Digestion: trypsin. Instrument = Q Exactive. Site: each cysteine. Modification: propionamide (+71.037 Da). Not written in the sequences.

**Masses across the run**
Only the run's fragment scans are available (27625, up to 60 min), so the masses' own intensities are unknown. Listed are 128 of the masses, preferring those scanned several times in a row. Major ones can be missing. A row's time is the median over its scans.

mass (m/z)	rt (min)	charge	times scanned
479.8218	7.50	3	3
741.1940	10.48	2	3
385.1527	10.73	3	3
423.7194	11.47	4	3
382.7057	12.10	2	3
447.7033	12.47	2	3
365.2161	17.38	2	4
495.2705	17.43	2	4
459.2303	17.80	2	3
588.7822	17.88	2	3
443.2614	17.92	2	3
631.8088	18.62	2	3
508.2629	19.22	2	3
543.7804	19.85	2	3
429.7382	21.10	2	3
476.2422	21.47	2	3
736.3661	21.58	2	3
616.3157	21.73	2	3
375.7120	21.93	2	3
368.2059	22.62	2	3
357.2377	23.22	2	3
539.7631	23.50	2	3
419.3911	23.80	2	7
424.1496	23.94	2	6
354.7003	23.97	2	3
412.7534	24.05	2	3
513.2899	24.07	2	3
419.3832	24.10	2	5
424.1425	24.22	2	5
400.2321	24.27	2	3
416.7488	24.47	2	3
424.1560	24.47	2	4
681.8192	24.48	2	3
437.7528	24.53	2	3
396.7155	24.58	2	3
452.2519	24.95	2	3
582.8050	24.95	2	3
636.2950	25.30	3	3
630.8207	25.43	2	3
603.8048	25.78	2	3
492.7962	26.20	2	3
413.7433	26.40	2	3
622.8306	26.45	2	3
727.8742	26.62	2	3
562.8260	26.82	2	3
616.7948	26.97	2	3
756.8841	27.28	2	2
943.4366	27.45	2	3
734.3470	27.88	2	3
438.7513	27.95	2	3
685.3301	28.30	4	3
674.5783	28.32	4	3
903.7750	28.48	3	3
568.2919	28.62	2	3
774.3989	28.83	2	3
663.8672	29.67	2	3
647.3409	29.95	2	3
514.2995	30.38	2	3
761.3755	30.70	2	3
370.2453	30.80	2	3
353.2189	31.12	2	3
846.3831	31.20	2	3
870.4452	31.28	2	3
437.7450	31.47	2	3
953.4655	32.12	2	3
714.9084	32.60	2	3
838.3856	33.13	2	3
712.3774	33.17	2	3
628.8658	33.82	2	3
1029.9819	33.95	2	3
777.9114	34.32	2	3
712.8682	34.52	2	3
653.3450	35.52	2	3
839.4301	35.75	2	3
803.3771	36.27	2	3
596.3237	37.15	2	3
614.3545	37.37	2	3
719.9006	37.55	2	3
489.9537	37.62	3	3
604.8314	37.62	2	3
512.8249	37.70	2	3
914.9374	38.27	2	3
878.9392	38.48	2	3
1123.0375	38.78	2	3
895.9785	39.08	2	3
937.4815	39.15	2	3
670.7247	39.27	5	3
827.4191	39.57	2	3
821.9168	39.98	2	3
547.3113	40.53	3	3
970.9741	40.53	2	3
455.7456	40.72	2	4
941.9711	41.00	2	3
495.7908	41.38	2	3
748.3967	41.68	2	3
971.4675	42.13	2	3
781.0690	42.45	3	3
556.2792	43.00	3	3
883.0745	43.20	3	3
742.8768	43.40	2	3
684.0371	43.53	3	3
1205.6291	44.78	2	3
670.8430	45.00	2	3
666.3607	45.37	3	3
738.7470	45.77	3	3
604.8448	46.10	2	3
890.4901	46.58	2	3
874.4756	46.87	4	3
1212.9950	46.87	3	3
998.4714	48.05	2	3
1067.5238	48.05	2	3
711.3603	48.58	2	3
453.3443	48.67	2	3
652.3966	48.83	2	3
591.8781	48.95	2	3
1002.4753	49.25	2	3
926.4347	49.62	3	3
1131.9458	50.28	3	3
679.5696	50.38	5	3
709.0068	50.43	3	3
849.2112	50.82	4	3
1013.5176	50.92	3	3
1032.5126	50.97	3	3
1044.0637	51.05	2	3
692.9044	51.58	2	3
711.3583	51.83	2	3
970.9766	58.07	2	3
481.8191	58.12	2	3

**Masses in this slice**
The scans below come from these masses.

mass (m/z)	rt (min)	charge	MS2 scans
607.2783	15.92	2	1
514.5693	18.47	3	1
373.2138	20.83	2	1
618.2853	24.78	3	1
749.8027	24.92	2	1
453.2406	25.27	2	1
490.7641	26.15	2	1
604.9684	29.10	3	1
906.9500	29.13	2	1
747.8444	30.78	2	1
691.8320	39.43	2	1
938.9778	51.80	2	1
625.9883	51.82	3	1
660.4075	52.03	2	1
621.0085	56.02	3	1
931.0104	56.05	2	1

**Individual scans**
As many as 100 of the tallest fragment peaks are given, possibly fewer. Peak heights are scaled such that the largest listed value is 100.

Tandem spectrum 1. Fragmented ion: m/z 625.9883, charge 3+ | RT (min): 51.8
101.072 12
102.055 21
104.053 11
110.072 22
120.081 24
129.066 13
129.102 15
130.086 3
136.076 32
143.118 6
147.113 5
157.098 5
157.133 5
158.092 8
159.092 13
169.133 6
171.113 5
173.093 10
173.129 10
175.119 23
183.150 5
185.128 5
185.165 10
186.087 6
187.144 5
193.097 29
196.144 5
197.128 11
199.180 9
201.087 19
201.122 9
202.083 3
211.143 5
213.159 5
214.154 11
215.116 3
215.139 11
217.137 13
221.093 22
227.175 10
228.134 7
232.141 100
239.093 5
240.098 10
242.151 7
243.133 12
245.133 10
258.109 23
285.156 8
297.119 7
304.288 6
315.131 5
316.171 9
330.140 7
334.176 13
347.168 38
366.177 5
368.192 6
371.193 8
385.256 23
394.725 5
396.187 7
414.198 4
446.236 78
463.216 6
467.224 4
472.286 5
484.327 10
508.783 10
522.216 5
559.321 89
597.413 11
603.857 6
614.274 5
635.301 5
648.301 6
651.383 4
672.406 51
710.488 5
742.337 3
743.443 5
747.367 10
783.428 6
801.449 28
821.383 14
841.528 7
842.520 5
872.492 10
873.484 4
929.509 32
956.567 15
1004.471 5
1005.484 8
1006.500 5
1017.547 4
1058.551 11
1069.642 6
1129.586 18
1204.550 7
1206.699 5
ID: GYIEQGVAEGAELLVDGR
Conf.: 99%
Fragment matches: [(101.072, "Q immonium"), (102.055, "E immonium"), (129.066, "internal-GA"), (129.102, "internal-GV-CO"), (136.076, "Y immonium"), (143.118, "internal-VA-CO"), (157.098, "internal-GV"), (158.092, "y1-NH3+"), (171.113, "internal-VA"), (173.093, "internal-AE-CO"), (175.119, "y1+"), (185.165, "internal-LV-CO"), (186.087, "internal-QG"), (193.097, "a2+"), (199.180, "internal-LL-CO"), (201.087, "internal-AE"), (213.159, "internal-LV"), (215.116, "y2-NH3+"), (215.139, "internal-IE-CO"), (221.093, "b2+"), (227.175, "internal-LL"), (228.134, "internal-GVA"), (232.141, "y2+"), (240.098, "internal-EQ-H2O"), (243.133, "internal-IE"), (258.109, "internal-EQ"), (285.156, "internal-QGV"), (297.119, "internal-EQG-H2O"), (315.131, "internal-EQG"), (330.140, "y3-NH3+"), (334.176, "b3+"), (347.168, "y3+"), (371.193, "internal-IEQ"), (414.198, "internal-EQGV"), (446.236, "y4+"), (463.216, "b4+"), (559.321, "y5+"), (648.301, "b6+"), (672.406, "y6+"), (747.367, "b7+"), (801.449, "y7+"), (872.492, "y8+"), (929.509, "y9+"), (1004.471, "b10+"), (1058.551, "y10+"), (1129.586, "y11+"), (1204.550, "b12+")]

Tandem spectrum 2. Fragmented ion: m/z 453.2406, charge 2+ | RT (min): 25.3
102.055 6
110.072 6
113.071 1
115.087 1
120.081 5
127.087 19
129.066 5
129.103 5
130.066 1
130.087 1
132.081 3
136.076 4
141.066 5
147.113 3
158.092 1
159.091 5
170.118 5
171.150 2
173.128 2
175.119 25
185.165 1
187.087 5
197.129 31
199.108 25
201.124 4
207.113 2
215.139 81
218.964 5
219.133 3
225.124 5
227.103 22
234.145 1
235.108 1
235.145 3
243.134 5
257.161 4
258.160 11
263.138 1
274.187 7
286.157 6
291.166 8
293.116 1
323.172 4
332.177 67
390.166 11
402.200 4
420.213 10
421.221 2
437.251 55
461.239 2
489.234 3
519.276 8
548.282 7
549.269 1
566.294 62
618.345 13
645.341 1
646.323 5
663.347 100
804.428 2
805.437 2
ID: ELPEYVR
Conf.: 98%
Fragment matches: [(102.055, "a1+"), (136.076, "Y immonium"), (158.092, "y1-NH3+"), (175.119, "y1+"), (199.108, "internal-PE-CO"), (215.139, "a2+"), (225.124, "b2-H2O+"), (227.103, "internal-PE"), (235.145, "internal-YV-CO"), (243.134, "b2+"), (257.161, "y2-NH3+"), (263.138, "internal-YV"), (274.187, "y2+"), (293.116, "internal-EY"), (323.172, "y5-H2O++"), (332.177, "y5++"), (390.166, "internal-PEY"), (437.251, "y3+"), (489.234, "internal-PEYV"), (548.282, "y4-H2O+"), (549.269, "y4-NH3+"), (566.294, "y4+"), (645.341, "y5-H2O+"), (646.323, "y5-NH3+"), (663.347, "y5+")]
Likely also present: VWVVEGSK (2+, m/z 452.25): y1+ 147.113, y2+ 234.145, b2+ 286.157, y3+ 291.166, y4+ 420.213, y5+ 519.276, y6+ 618.345, y7+ 804.428

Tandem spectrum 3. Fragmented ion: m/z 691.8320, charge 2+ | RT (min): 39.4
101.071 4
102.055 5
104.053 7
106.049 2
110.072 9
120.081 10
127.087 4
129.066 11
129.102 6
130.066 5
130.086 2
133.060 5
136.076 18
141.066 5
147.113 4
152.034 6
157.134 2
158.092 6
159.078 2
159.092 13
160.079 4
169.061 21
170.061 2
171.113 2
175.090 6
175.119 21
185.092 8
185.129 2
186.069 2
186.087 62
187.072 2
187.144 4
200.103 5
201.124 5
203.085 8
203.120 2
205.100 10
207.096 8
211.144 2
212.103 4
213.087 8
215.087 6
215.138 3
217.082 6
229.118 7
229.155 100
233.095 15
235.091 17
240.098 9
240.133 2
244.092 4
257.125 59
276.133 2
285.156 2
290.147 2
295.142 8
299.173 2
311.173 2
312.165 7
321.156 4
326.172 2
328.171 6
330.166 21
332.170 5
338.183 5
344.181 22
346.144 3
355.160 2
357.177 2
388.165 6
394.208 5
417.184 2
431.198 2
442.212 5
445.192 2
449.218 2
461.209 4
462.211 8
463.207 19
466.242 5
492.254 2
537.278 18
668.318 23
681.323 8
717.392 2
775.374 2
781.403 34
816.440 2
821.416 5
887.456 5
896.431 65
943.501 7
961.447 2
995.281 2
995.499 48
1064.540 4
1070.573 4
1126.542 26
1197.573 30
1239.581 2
ID: GQAMVDLMAQYR
Conf.: 99%
Fragment matches: [(101.071, "Q immonium"), (104.053, "M immonium"), (136.076, "Y immonium"), (158.092, "a2+"), (169.061, "b2-NH3+"), (175.090, "internal-AM-CO"), (175.119, "y1+"), (186.087, "b2+"), (200.103, "internal-QA"), (201.124, "internal-DL-CO"), (203.085, "internal-AM"), (229.118, "internal-DL"), (240.098, "b3-NH3+"), (257.125, "b3+"), (321.156, "y2-NH3+"), (338.183, "y2+"), (346.144, "internal-MVD"), (388.165, "b4+"), (431.198, "internal-DLMA"), (449.218, "y3-NH3+"), (466.242, "y3+"), (537.278, "y4+"), (668.318, "y5+"), (781.403, "y6+"), (896.431, "y7+"), (995.499, "y8+"), (1126.542, "y9+"), (1197.573, "y10+")]

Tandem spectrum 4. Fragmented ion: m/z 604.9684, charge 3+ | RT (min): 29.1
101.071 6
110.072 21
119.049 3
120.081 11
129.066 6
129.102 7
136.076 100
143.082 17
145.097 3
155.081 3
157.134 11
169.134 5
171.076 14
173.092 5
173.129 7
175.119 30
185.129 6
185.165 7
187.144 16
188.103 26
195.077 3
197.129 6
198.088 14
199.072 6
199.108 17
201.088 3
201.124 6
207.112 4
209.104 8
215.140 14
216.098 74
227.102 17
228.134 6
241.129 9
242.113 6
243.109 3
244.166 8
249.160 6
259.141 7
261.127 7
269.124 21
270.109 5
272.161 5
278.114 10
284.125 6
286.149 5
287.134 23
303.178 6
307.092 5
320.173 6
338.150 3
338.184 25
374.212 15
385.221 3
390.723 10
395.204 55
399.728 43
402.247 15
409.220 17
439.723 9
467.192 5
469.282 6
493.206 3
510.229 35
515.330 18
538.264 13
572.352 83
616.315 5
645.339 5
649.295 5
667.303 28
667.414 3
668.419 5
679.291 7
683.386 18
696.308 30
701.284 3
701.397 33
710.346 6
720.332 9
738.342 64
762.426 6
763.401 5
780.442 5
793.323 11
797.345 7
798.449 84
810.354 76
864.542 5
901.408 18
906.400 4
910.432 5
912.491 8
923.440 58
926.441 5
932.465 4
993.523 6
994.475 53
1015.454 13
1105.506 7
ID: SLHAEEAYNPEGLVQR
Conf.: 99%
Fragment matches: [(101.071, "Q immonium"), (110.072, "H immonium"), (136.076, "Y immonium"), (173.092, "internal-AE-CO"), (173.129, "a2+"), (175.119, "y1+"), (199.108, "internal-PE-CO"), (201.088, "internal-AE"), (201.124, "b2+"), (209.104, "internal-HA"), (227.102, "internal-PE"), (228.134, "internal-VQ"), (278.114, "internal-YN"), (284.125, "internal-PEG"), (286.149, "y2-NH3+"), (303.178, "y2+"), (320.173, "b3-H2O+"), (338.184, "b3+"), (385.221, "y3-NH3+"), (390.723, "y7-H2O++"), (399.728, "y7++"), (402.247, "y3+"), (409.220, "b4+"), (467.192, "internal-HAEE"), (515.330, "y4+"), (538.264, "b5+"), (572.352, "y5+"), (649.295, "b6-H2O+"), (667.303, "b6+"), (683.386, "y6-H2O+"), (701.397, "y6+"), (710.346, "a7+"), (720.332, "b7-H2O+"), (738.342, "b7+"), (780.442, "y7-H2O+"), (798.449, "y7+"), (901.408, "b8+"), (912.491, "y8+"), (1015.454, "b9+")]

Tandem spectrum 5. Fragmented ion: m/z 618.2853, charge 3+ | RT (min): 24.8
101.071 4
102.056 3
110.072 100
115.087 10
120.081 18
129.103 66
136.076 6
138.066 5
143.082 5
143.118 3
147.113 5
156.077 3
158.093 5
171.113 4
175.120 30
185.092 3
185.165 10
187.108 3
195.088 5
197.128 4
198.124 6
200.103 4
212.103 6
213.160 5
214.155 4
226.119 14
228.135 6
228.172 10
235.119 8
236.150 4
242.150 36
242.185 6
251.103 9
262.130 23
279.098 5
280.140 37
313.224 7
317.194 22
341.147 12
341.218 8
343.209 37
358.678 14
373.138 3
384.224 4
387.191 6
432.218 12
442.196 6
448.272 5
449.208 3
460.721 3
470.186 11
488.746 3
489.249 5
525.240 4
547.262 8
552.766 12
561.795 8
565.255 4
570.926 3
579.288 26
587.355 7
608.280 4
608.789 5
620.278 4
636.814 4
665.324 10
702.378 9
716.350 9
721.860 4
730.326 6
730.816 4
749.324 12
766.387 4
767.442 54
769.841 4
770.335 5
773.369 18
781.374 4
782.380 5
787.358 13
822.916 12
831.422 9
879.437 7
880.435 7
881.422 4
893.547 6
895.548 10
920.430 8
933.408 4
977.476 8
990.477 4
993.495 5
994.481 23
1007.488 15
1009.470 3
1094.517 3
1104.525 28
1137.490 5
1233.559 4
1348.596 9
ID: AAHPQDEPSFGHFDAAR
Conf.: 99%
Fragment matches: [(101.071, "Q immonium"), (102.056, "E immonium"), (110.072, "H immonium"), (115.087, "a2+"), (120.081, "F immonium"), (143.082, "b2+"), (158.093, "y1-NH3+"), (175.120, "y1+"), (185.092, "internal-PS"), (195.088, "internal-GH"), (198.124, "internal-PQ-CO"), (226.119, "internal-PQ"), (235.119, "internal-HP"), (262.130, "b3-H2O+"), (280.140, "b3+"), (317.194, "y3+"), (341.147, "internal-PQD"), (358.678, "y6++"), (373.138, "internal-QDE"), (387.191, "y7++"), (432.218, "y4+"), (460.721, "y8++"), (470.186, "internal-PQDE"), (525.240, "y14+++"), (552.766, "y10++"), (570.926, "y15+++"), (579.288, "y5+"), (608.280, "y11-H2O++"), (620.278, "b6+"), (716.350, "y6+"), (730.326, "y13-NH3++"), (749.324, "b7+"), (773.369, "y7+"), (787.358, "y14++"), (920.430, "y8+"), (933.408, "b9+"), (1104.525, "y10+"), (1137.490, "b11+"), (1233.559, "y11+"), (1348.596, "y12+")]

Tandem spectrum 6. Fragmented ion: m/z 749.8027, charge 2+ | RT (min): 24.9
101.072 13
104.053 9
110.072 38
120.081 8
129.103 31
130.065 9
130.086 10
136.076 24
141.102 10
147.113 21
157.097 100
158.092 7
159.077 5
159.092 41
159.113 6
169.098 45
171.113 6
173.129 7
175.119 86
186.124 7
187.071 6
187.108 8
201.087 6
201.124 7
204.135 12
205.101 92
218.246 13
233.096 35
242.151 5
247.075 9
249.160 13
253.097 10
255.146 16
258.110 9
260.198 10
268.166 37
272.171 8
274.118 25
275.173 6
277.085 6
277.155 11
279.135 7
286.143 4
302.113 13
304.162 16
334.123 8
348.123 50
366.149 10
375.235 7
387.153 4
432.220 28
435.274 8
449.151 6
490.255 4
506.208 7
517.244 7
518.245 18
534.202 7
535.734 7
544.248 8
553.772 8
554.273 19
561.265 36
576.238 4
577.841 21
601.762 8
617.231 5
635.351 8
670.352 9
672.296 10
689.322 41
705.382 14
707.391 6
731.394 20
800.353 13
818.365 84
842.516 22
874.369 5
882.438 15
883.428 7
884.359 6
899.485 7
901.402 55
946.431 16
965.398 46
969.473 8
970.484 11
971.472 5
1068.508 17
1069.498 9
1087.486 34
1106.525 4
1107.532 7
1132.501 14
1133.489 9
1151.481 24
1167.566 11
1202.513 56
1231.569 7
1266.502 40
ID: TMDWM[Oxidation]EQEQER
Conf.: 99%
Fragment matches: [(101.072, "Q immonium"), (104.053, "M immonium"), (158.092, "y1-NH3+"), (159.092, "W immonium"), (175.119, "y1+"), (205.101, "a2+"), (233.096, "b2+"), (304.162, "y2+"), (348.123, "b3+"), (387.153, "internal-EQE"), (432.220, "y3+"), (449.151, "internal-DWM[Oxidation]"), (506.208, "a4+"), (534.202, "b4+"), (544.248, "y8-CH4SO++"), (561.265, "y4+"), (576.238, "y8++"), (672.296, "y5-NH3+"), (689.322, "y5+"), (800.353, "y6-H2O+"), (818.365, "y6+"), (901.402, "y7-CH4SO+"), (965.398, "y7+"), (1087.486, "y8-CH4SO+"), (1151.481, "y8+"), (1202.513, "y9-CH4SO+"), (1266.502, "y9+")]

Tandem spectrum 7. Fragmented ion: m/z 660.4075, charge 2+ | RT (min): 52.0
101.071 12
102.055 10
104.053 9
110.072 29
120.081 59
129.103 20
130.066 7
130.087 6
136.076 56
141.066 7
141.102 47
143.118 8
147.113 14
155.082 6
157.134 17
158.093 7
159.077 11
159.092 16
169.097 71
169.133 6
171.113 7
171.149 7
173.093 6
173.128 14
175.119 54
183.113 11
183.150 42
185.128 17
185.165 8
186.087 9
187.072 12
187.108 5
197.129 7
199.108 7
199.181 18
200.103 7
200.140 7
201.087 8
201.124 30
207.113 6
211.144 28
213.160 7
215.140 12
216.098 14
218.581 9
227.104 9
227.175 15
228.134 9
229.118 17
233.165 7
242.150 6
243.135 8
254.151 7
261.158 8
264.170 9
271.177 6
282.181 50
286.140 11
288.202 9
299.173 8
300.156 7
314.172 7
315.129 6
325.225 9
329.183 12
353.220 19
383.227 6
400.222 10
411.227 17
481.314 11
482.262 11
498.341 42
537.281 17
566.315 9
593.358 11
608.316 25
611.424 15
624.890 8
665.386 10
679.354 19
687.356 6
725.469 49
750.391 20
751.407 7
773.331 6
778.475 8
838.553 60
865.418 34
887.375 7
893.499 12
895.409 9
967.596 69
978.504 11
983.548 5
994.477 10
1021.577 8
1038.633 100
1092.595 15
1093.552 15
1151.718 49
ID: APLAELNLPLLR
Conf.: 99%
Fragment matches: [(102.055, "E immonium"), (141.102, "a2+"), (158.093, "y1-NH3+"), (169.097, "b2+"), (175.119, "y1+"), (264.170, "b3-H2O+"), (271.177, "y2-NH3+"), (282.181, "b3+"), (288.202, "y2+"), (314.172, "internal-LAE"), (325.225, "a4+"), (353.220, "b4+"), (411.227, "internal-PLAE"), (481.314, "y4-NH3+"), (482.262, "b5+"), (498.341, "y4+"), (611.424, "y5+"), (624.890, "y11++"), (725.469, "y6+"), (838.553, "y7+"), (967.596, "y8+"), (1038.633, "y9+"), (1151.718, "y10+")]

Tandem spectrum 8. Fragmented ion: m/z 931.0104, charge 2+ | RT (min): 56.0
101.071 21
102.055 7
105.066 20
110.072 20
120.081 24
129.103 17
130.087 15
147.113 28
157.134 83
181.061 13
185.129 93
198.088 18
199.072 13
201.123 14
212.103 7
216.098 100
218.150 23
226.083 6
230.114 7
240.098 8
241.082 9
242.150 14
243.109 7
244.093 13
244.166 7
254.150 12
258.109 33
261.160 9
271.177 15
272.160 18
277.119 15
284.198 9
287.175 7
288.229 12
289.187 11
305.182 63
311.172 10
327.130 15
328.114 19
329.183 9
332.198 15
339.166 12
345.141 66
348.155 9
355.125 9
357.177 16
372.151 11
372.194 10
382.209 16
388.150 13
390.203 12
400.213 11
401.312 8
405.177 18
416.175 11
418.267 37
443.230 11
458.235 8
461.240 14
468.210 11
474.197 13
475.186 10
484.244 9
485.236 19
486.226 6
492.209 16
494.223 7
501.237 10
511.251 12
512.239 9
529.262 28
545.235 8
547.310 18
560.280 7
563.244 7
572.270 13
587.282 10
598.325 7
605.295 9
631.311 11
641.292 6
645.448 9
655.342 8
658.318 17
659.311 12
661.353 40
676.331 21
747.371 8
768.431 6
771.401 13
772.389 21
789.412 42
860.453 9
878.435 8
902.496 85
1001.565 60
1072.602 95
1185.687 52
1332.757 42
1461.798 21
ID: ALSQEFLAVLQNELSAK
Conf.: 99%
Fragment matches: [(101.071, "Q immonium"), (102.055, "E immonium"), (120.081, "F immonium"), (129.103, "y1-H2O+"), (130.087, "y1-NH3+"), (147.113, "y1+"), (157.134, "a2+"), (185.129, "b2+"), (198.088, "internal-SQ-H2O"), (201.123, "y2-NH3+"), (216.098, "internal-SQ"), (218.150, "y2+"), (226.083, "internal-NE-H2O"), (230.114, "internal-QE-CO"), (240.098, "internal-QE-H2O"), (242.150, "internal-LQ"), (243.109, "internal-QN"), (244.093, "internal-NE"), (244.166, "a3+"), (254.150, "b3-H2O+"), (258.109, "internal-QE"), (261.160, "internal-FL"), (272.160, "b3+"), (277.119, "internal-EF"), (284.198, "internal-LAV"), (287.175, "y3-H2O+"), (305.182, "y3+"), (311.172, "internal-LSQ-H2O"), (327.130, "internal-SQE-H2O"), (329.183, "internal-LSQ"), (332.198, "internal-FLA"), (339.166, "internal-NEL-H2O"), (345.141, "internal-SQE"), (357.177, "internal-NEL"), (372.151, "internal-QNE"), (372.194, "internal-EFL-H2O"), (382.209, "b4-H2O+"), (390.203, "internal-EFL"), (405.177, "internal-QEF"), (418.267, "y4+"), (461.240, "internal-EFLA"), (485.236, "internal-LQNE"), (492.209, "internal-SQEF"), (511.251, "b5-H2O+"), (512.239, "b5-NH3+"), (529.262, "b5+"), (547.310, "y5+"), (658.318, "b6-H2O+"), (659.311, "b6-NH3+"), (661.353, "y6+"), (676.331, "b6+"), (771.401, "b7-H2O+"), (772.389, "b7-NH3+"), (789.412, "b7+"), (860.453, "b8+"), (902.496, "y8+"), (1001.565, "y9+"), (1072.602, "b10+"), (1185.687, "y11+"), (1332.757, "y12+"), (1461.798, "y13+")]

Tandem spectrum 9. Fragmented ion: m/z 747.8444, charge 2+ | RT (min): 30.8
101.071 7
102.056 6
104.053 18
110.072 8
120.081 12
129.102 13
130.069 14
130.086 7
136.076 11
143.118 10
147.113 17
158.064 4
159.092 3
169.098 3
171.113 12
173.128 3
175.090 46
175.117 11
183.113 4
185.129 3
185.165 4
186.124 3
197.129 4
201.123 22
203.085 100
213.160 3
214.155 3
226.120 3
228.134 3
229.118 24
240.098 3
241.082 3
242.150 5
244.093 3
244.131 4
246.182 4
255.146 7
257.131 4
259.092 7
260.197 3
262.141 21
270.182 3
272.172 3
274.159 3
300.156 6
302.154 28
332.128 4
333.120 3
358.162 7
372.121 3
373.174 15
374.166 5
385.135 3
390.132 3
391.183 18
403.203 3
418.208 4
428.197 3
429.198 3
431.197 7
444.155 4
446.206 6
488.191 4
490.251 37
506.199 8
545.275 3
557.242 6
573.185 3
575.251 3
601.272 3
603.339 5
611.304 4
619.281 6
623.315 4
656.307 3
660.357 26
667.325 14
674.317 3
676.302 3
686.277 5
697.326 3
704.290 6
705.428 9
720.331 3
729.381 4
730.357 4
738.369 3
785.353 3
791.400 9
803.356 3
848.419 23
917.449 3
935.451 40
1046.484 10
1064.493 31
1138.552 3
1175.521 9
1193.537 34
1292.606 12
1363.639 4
ID: MAVEESGMGIVEDK
Conf.: 99%
Fragment matches: [(102.056, "E immonium"), (104.053, "M immonium"), (129.102, "y1-H2O+"), (130.086, "y1-NH3+"), (143.118, "internal-AV-CO"), (147.113, "y1+"), (171.113, "internal-AV"), (175.090, "a2+"), (185.165, "internal-IV-CO"), (201.123, "internal-VE-CO"), (203.085, "b2+"), (213.160, "internal-IV"), (229.118, "internal-VE"), (241.082, "internal-EE-H2O"), (244.131, "y2-H2O+"), (259.092, "internal-EE"), (262.141, "y2+"), (270.182, "internal-GIV"), (274.159, "a3+"), (300.156, "internal-AVE"), (302.154, "b3+"), (333.120, "internal-SGMG"), (358.162, "internal-VEE"), (373.174, "y3-H2O+"), (391.183, "y3+"), (403.203, "a4+"), (429.198, "internal-AVEE"), (431.197, "b4+"), (490.251, "y4+"), (603.339, "y5+"), (660.357, "y6+"), (676.302, "a7+"), (686.277, "b7-H2O+"), (704.290, "b7+"), (791.400, "y7+"), (848.419, "y8+"), (917.449, "y9-H2O+"), (935.451, "y9+"), (1046.484, "y10-H2O+"), (1064.493, "y10+"), (1175.521, "y11-H2O+"), (1193.537, "y11+"), (1292.606, "y12+"), (1363.639, "y13+")]

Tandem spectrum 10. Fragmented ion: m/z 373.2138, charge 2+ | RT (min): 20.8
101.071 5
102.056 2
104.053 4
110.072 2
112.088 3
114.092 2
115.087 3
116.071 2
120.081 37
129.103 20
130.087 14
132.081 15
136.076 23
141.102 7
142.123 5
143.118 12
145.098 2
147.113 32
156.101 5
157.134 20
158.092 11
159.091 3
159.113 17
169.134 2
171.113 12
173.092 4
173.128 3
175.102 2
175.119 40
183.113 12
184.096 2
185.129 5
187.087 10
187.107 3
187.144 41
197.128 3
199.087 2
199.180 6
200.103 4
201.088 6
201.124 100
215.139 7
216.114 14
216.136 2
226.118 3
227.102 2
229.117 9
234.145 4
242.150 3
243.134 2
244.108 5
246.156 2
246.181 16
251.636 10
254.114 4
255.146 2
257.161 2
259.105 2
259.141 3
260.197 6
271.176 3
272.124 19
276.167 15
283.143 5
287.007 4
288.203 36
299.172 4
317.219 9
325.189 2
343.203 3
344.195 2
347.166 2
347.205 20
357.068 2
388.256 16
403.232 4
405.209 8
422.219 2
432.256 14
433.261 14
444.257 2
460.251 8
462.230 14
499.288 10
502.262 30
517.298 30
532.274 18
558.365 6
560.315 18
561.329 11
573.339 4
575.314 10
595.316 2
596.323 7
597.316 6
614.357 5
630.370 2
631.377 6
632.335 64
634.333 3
ID: IGLDTAR
Conf.: 90%
Fragment matches: [(112.088, "R-NH3 immonium"), (143.118, "a2+"), (158.092, "y1-NH3+"), (171.113, "b2+"), (175.119, "y1+"), (246.156, "y2+"), (347.205, "y3+"), (462.230, "y4+"), (575.314, "y5+"), (632.335, "y6+")]

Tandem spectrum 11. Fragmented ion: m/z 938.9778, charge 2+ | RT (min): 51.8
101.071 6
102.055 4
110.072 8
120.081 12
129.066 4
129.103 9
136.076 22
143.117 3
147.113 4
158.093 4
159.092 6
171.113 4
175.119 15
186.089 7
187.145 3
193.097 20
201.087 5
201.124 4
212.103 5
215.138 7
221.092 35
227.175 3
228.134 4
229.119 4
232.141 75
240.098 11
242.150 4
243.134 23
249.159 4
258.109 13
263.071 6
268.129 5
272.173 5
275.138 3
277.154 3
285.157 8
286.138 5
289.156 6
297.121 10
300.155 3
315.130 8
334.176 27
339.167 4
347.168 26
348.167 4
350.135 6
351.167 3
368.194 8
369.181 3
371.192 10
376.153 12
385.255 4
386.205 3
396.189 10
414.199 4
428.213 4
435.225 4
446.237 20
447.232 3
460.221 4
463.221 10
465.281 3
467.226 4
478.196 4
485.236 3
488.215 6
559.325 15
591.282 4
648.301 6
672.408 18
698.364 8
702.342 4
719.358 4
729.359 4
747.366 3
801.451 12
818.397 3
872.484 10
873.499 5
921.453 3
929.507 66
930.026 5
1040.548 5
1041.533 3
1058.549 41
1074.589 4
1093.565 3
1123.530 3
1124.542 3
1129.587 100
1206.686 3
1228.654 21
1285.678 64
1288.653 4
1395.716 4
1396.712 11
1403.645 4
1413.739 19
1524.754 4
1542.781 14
ID: GYIEQGVAEGAELLVDGR as its M+1 isotope
Conf.: 99%
Fragment matches: [(101.071, "Q immonium"), (102.055, "E immonium"), (129.066, "internal-GA"), (136.076, "Y immonium"), (143.117, "internal-VA-CO"), (158.093, "y1-NH3+"), (171.113, "internal-VA"), (175.119, "y1+"), (186.089, "internal-QG"), (193.097, "a2+"), (201.087, "internal-AE"), (215.138, "internal-IE-CO"), (221.092, "b2+"), (227.175, "internal-LL"), (228.134, "internal-GVA"), (232.141, "y2+"), (240.098, "internal-EQ-H2O"), (243.134, "internal-IE"), (249.159, "internal-YI-CO"), (258.109, "internal-EQ"), (277.154, "internal-YI"), (285.157, "internal-QGV"), (297.121, "internal-EQG-H2O"), (300.155, "internal-VAE"), (315.130, "internal-EQG"), (334.176, "b3+"), (347.168, "y3+"), (371.192, "internal-IEQ"), (414.199, "internal-EQGV"), (428.213, "internal-IEQG"), (435.225, "a4+"), (446.237, "y4+"), (463.221, "b4+"), (559.325, "y5+"), (591.282, "b5+"), (648.301, "b6+"), (672.408, "y6+"), (698.364, "y14-H2O++"), (729.359, "b7-H2O+"), (747.366, "b7+"), (801.451, "y7+"), (872.484, "y8+"), (929.507, "y9+"), (1040.548, "y10-H2O+"), (1041.533, "y10-NH3+"), (1058.549, "y10+"), (1129.587, "y11+"), (1228.654, "y12+"), (1285.678, "y13+"), (1395.716, "y14-H2O+"), (1396.712, "y14-NH3+"), (1413.739, "y14+"), (1542.781, "y15+")]

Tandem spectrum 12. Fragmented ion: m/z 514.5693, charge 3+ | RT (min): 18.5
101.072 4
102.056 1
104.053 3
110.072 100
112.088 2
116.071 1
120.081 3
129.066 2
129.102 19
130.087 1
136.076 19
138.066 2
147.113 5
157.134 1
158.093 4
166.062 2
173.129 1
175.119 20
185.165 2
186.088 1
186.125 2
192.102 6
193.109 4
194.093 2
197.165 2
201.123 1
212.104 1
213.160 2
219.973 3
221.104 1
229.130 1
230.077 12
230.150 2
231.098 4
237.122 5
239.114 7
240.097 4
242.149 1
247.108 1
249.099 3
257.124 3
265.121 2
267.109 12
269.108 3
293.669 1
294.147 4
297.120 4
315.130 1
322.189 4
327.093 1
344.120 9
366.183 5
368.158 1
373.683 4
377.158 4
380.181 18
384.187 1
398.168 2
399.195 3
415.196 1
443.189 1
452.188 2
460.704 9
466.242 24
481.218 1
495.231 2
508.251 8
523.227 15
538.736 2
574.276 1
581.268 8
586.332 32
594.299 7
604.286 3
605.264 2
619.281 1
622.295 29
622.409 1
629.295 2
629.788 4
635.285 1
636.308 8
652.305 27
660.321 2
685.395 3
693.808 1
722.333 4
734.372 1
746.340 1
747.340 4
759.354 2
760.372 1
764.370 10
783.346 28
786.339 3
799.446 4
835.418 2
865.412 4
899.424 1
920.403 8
ID: HEQGAVHMADGYAR
Conf.: 99%
Fragment matches: [(101.072, "Q immonium"), (102.056, "E immonium"), (104.053, "M immonium"), (110.072, "H immonium"), (112.088, "R-NH3 immonium"), (129.066, "internal-GA"), (136.076, "Y immonium"), (158.093, "y1-NH3+"), (175.119, "y1+"), (186.088, "internal-QG"), (229.130, "y2-NH3+"), (239.114, "a2+"), (249.099, "b2-H2O+"), (257.124, "internal-QGA"), (267.109, "b2+"), (269.108, "internal-HM"), (297.120, "internal-EQG-H2O"), (315.130, "internal-EQG"), (377.158, "b3-H2O+"), (380.181, "b7++"), (452.188, "b4+"), (460.704, "y8++"), (466.242, "y4+"), (481.218, "b9++"), (495.231, "a5+"), (523.227, "b5+"), (538.736, "b10++"), (574.276, "y11++"), (581.268, "y5+"), (594.299, "a6+"), (604.286, "b6-H2O+"), (605.264, "b6-NH3+"), (622.295, "b6+"), (629.295, "y12-H2O++"), (629.788, "y12-NH3++"), (635.285, "y6-NH3+"), (652.305, "y6+"), (759.354, "b7+"), (783.346, "y7+"), (920.403, "y8+")]

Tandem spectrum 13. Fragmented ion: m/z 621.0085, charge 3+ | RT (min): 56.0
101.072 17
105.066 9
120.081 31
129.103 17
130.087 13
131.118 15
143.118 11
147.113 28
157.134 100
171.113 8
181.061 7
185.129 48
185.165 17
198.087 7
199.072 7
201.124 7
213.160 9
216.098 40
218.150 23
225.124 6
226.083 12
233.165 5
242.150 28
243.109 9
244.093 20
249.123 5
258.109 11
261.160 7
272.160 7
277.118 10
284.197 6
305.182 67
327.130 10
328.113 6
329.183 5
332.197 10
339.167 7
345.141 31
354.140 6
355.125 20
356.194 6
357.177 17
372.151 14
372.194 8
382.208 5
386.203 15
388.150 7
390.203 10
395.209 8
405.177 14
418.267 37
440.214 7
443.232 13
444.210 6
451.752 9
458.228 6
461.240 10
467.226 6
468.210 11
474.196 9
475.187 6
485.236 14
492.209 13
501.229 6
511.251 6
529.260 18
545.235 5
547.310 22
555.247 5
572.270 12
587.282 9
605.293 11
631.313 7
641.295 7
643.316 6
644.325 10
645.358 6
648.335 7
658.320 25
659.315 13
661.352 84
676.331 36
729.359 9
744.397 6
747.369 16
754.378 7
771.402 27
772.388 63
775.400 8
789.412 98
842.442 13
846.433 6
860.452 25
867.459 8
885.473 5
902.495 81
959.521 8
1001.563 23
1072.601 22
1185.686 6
The same neutral mass as scan 8, at another charge and at about the same time. The peaks in common include scan 8's y2+, y3+, y4+, y5+, y6+, y8+, y9+ and y11+.
ID: ALSQEFLAVLQNELSAK
Conf.: 99%
Fragment matches: [(101.072, "Q immonium"), (120.081, "F immonium"), (129.103, "y1-H2O+"), (130.087, "y1-NH3+"), (143.118, "internal-AV-CO"), (147.113, "y1+"), (157.134, "a2+"), (171.113, "internal-AV"), (185.129, "b2+"), (185.165, "internal-VL-CO"), (198.087, "internal-SQ-H2O"), (201.124, "y2-NH3+"), (213.160, "internal-VL"), (216.098, "internal-SQ"), (218.150, "y2+"), (226.083, "internal-NE-H2O"), (233.165, "internal-FL-CO"), (242.150, "internal-LQ"), (243.109, "internal-QN"), (244.093, "internal-NE"), (249.123, "internal-EF-CO"), (258.109, "internal-QE"), (261.160, "internal-FL"), (272.160, "b3+"), (277.118, "internal-EF"), (284.197, "internal-LAV"), (305.182, "y3+"), (327.130, "internal-SQE-H2O"), (329.183, "internal-LSQ"), (332.197, "internal-FLA"), (339.167, "internal-NEL-H2O"), (345.141, "internal-SQE"), (354.140, "internal-QNE-H2O"), (356.194, "internal-LQN"), (357.177, "internal-NEL"), (372.151, "internal-QNE"), (372.194, "internal-EFL-H2O"), (382.208, "b4-H2O+"), (386.203, "y7-H2O++"), (390.203, "internal-EFL"), (395.209, "y7++"), (405.177, "internal-QEF"), (418.267, "y4+"), (444.210, "internal-NELS"), (451.752, "y8++"), (458.228, "internal-LSQE"), (461.240, "internal-EFLA"), (485.236, "internal-LQNE"), (492.209, "internal-SQEF"), (511.251, "b5-H2O+"), (529.260, "b5+"), (547.310, "y5+"), (644.325, "y6-NH3+"), (648.335, "a6+"), (658.320, "b6-H2O+"), (661.352, "y6+"), (676.331, "b6+"), (771.402, "b7-H2O+"), (772.388, "b7-NH3+"), (789.412, "b7+"), (842.442, "b8-H2O+"), (860.452, "b8+"), (885.473, "y8-NH3+"), (902.495, "y8+"), (959.521, "b9+"), (1001.563, "y9+"), (1072.601, "b10+"), (1185.686, "y11+")]

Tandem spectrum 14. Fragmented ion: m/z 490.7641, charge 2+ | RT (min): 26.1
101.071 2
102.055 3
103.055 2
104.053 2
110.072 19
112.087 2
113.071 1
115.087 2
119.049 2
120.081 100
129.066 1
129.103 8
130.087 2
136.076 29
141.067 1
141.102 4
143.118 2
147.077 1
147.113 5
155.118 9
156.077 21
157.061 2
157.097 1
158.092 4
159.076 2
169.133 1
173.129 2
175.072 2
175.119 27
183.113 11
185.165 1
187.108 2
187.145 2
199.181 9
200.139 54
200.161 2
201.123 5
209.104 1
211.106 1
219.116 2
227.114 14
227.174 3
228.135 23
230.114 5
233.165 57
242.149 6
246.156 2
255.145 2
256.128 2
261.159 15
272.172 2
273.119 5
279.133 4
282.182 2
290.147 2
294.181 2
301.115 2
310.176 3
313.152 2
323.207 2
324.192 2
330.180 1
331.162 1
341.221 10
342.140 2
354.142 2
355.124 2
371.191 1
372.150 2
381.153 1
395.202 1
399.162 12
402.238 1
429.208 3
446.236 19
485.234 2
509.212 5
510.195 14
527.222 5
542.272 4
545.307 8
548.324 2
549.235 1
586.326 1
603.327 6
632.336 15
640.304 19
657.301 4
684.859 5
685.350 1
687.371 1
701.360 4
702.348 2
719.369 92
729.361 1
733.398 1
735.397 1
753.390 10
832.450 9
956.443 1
ID: NLILQGDAH
Conf.: 99%
Fragment matches: [(101.071, "Q immonium"), (110.072, "H immonium"), (156.077, "y1+"), (200.139, "a2+"), (209.104, "y2-H2O+"), (211.106, "b2-NH3+"), (227.114, "y2+"), (228.135, "b2+"), (301.115, "internal-QGD"), (323.207, "b3-H2O+"), (324.192, "b3-NH3+"), (341.221, "b3+"), (342.140, "y3+"), (372.150, "internal-QGDA"), (381.153, "y4-H2O+"), (399.162, "y4+"), (509.212, "y5-H2O+"), (510.195, "y5-NH3+"), (527.222, "y5+"), (640.304, "y6+"), (753.390, "y7+")]

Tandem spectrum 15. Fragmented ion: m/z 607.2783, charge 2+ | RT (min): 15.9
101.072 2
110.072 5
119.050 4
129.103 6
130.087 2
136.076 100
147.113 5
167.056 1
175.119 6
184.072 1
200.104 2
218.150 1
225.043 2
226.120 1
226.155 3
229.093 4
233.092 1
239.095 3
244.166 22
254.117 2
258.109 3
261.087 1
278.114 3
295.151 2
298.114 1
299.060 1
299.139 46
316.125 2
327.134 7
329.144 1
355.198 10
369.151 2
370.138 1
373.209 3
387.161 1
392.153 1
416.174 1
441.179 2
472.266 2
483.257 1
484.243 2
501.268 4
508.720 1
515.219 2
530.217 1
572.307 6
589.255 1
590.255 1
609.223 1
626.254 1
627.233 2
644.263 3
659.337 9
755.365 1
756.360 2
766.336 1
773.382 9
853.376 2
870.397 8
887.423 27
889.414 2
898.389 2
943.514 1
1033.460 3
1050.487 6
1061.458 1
ID: YYNNSAQEPK
Conf.: 99%
Fragment matches: [(101.072, "Q immonium"), (129.103, "y1-H2O+"), (130.087, "y1-NH3+"), (136.076, "Y immonium"), (147.113, "y1+"), (200.104, "internal-AQ"), (226.155, "y2-H2O+"), (229.093, "internal-NN"), (244.166, "y2+"), (258.109, "internal-QE"), (278.114, "internal-YN"), (298.114, "internal-NNS-H2O"), (299.139, "a2+"), (316.125, "internal-NNS"), (327.134, "b2+"), (329.144, "internal-AQE"), (355.198, "y3-H2O+"), (373.209, "y3+"), (387.161, "internal-NNSA"), (441.179, "b3+"), (483.257, "y4-H2O+"), (484.243, "y4-NH3+"), (501.268, "y4+"), (572.307, "y5+"), (659.337, "y6+"), (755.365, "y7-H2O+"), (756.360, "y7-NH3+"), (773.382, "y7+"), (870.397, "y8-NH3+"), (887.423, "y8+"), (1033.460, "y9-NH3+"), (1050.487, "y9+")]

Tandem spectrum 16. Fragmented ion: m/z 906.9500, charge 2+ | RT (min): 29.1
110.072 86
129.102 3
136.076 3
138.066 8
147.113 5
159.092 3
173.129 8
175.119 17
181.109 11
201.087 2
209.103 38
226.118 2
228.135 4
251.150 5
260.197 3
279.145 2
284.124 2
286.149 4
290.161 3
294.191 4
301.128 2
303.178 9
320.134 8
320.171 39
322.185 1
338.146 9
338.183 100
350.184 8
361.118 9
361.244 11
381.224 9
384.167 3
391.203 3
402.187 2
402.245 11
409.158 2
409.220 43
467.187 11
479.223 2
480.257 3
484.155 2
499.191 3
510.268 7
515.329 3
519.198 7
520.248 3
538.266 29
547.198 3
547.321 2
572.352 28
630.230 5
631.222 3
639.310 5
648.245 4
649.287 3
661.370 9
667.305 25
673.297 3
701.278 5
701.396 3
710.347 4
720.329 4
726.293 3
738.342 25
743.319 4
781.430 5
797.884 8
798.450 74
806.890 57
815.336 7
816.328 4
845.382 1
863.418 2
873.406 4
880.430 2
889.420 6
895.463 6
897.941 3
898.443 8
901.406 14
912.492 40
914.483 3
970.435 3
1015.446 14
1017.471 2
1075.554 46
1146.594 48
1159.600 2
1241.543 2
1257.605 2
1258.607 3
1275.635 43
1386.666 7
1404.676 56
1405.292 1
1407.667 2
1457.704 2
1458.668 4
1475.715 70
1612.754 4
The same neutral mass as scan 4, at another charge and at about the same time. The peaks in common include that scan's y1+, y2+, y3+, y4+, y5+, y6+, y7+ and y8+.
ID: SLHAEEAYNPEGLVQR
Conf.: 99%
Fragment matches: [(110.072, "H immonium"), (136.076, "Y immonium"), (173.129, "a2+"), (175.119, "y1+"), (181.109, "internal-HA-CO"), (201.087, "internal-AE"), (209.103, "internal-HA"), (228.135, "internal-VQ"), (251.150, "internal-LH"), (284.124, "internal-PEG"), (286.149, "y2-NH3+"), (303.178, "y2+"), (320.134, "internal-HAE-H2O"), (320.171, "b3-H2O+"), (338.146, "internal-HAE"), (338.183, "b3+"), (381.224, "a4+"), (402.245, "y3+"), (409.220, "b4+"), (467.187, "internal-HAEE"), (510.268, "a5+"), (515.329, "y4+"), (520.248, "b5-H2O+"), (538.266, "b5+"), (572.352, "y5+"), (639.310, "a6+"), (667.305, "b6+"), (701.396, "y6+"), (710.347, "a7+"), (720.329, "b7-H2O+"), (738.342, "b7+"), (797.884, "y14-H2O++"), (798.450, "y7+"), (806.890, "y14++"), (873.406, "a8+"), (895.463, "y8-NH3+"), (897.941, "precursor-H2O++"), (898.443, "precursor-NH3++"), (901.406, "b8+"), (912.492, "y8+"), (1015.446, "b9+"), (1075.554, "y9+"), (1146.594, "y10+"), (1241.543, "b11+"), (1258.607, "y11-NH3+"), (1275.635, "y11+"), (1386.666, "y12-H2O+"), (1404.676, "y12+"), (1457.704, "y13-H2O+"), (1475.715, "y13+")]

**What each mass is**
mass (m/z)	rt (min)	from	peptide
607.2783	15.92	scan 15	YYNNSAQEPK
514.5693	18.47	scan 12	HEQGAVHMADGYAR
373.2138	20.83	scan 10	IGLDTAR
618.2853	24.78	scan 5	AAHPQDEPSFGHFDAAR
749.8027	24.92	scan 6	TMDWM[Oxidation]EQEQER
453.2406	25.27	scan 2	ELPEYVR
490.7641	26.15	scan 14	NLILQGDAH
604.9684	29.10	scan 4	SLHAEEAYNPEGLVQR
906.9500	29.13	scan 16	SLHAEEAYNPEGLVQR
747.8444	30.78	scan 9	MAVEESGMGIVEDK
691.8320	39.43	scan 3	GQAMVDLMAQYR
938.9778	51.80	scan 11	GYIEQGVAEGAELLVDGR as its M+1 isotope
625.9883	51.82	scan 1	GYIEQGVAEGAELLVDGR
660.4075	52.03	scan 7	APLAELNLPLLR
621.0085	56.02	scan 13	ALSQEFLAVLQNELSAK
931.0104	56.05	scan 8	ALSQEFLAVLQNELSAK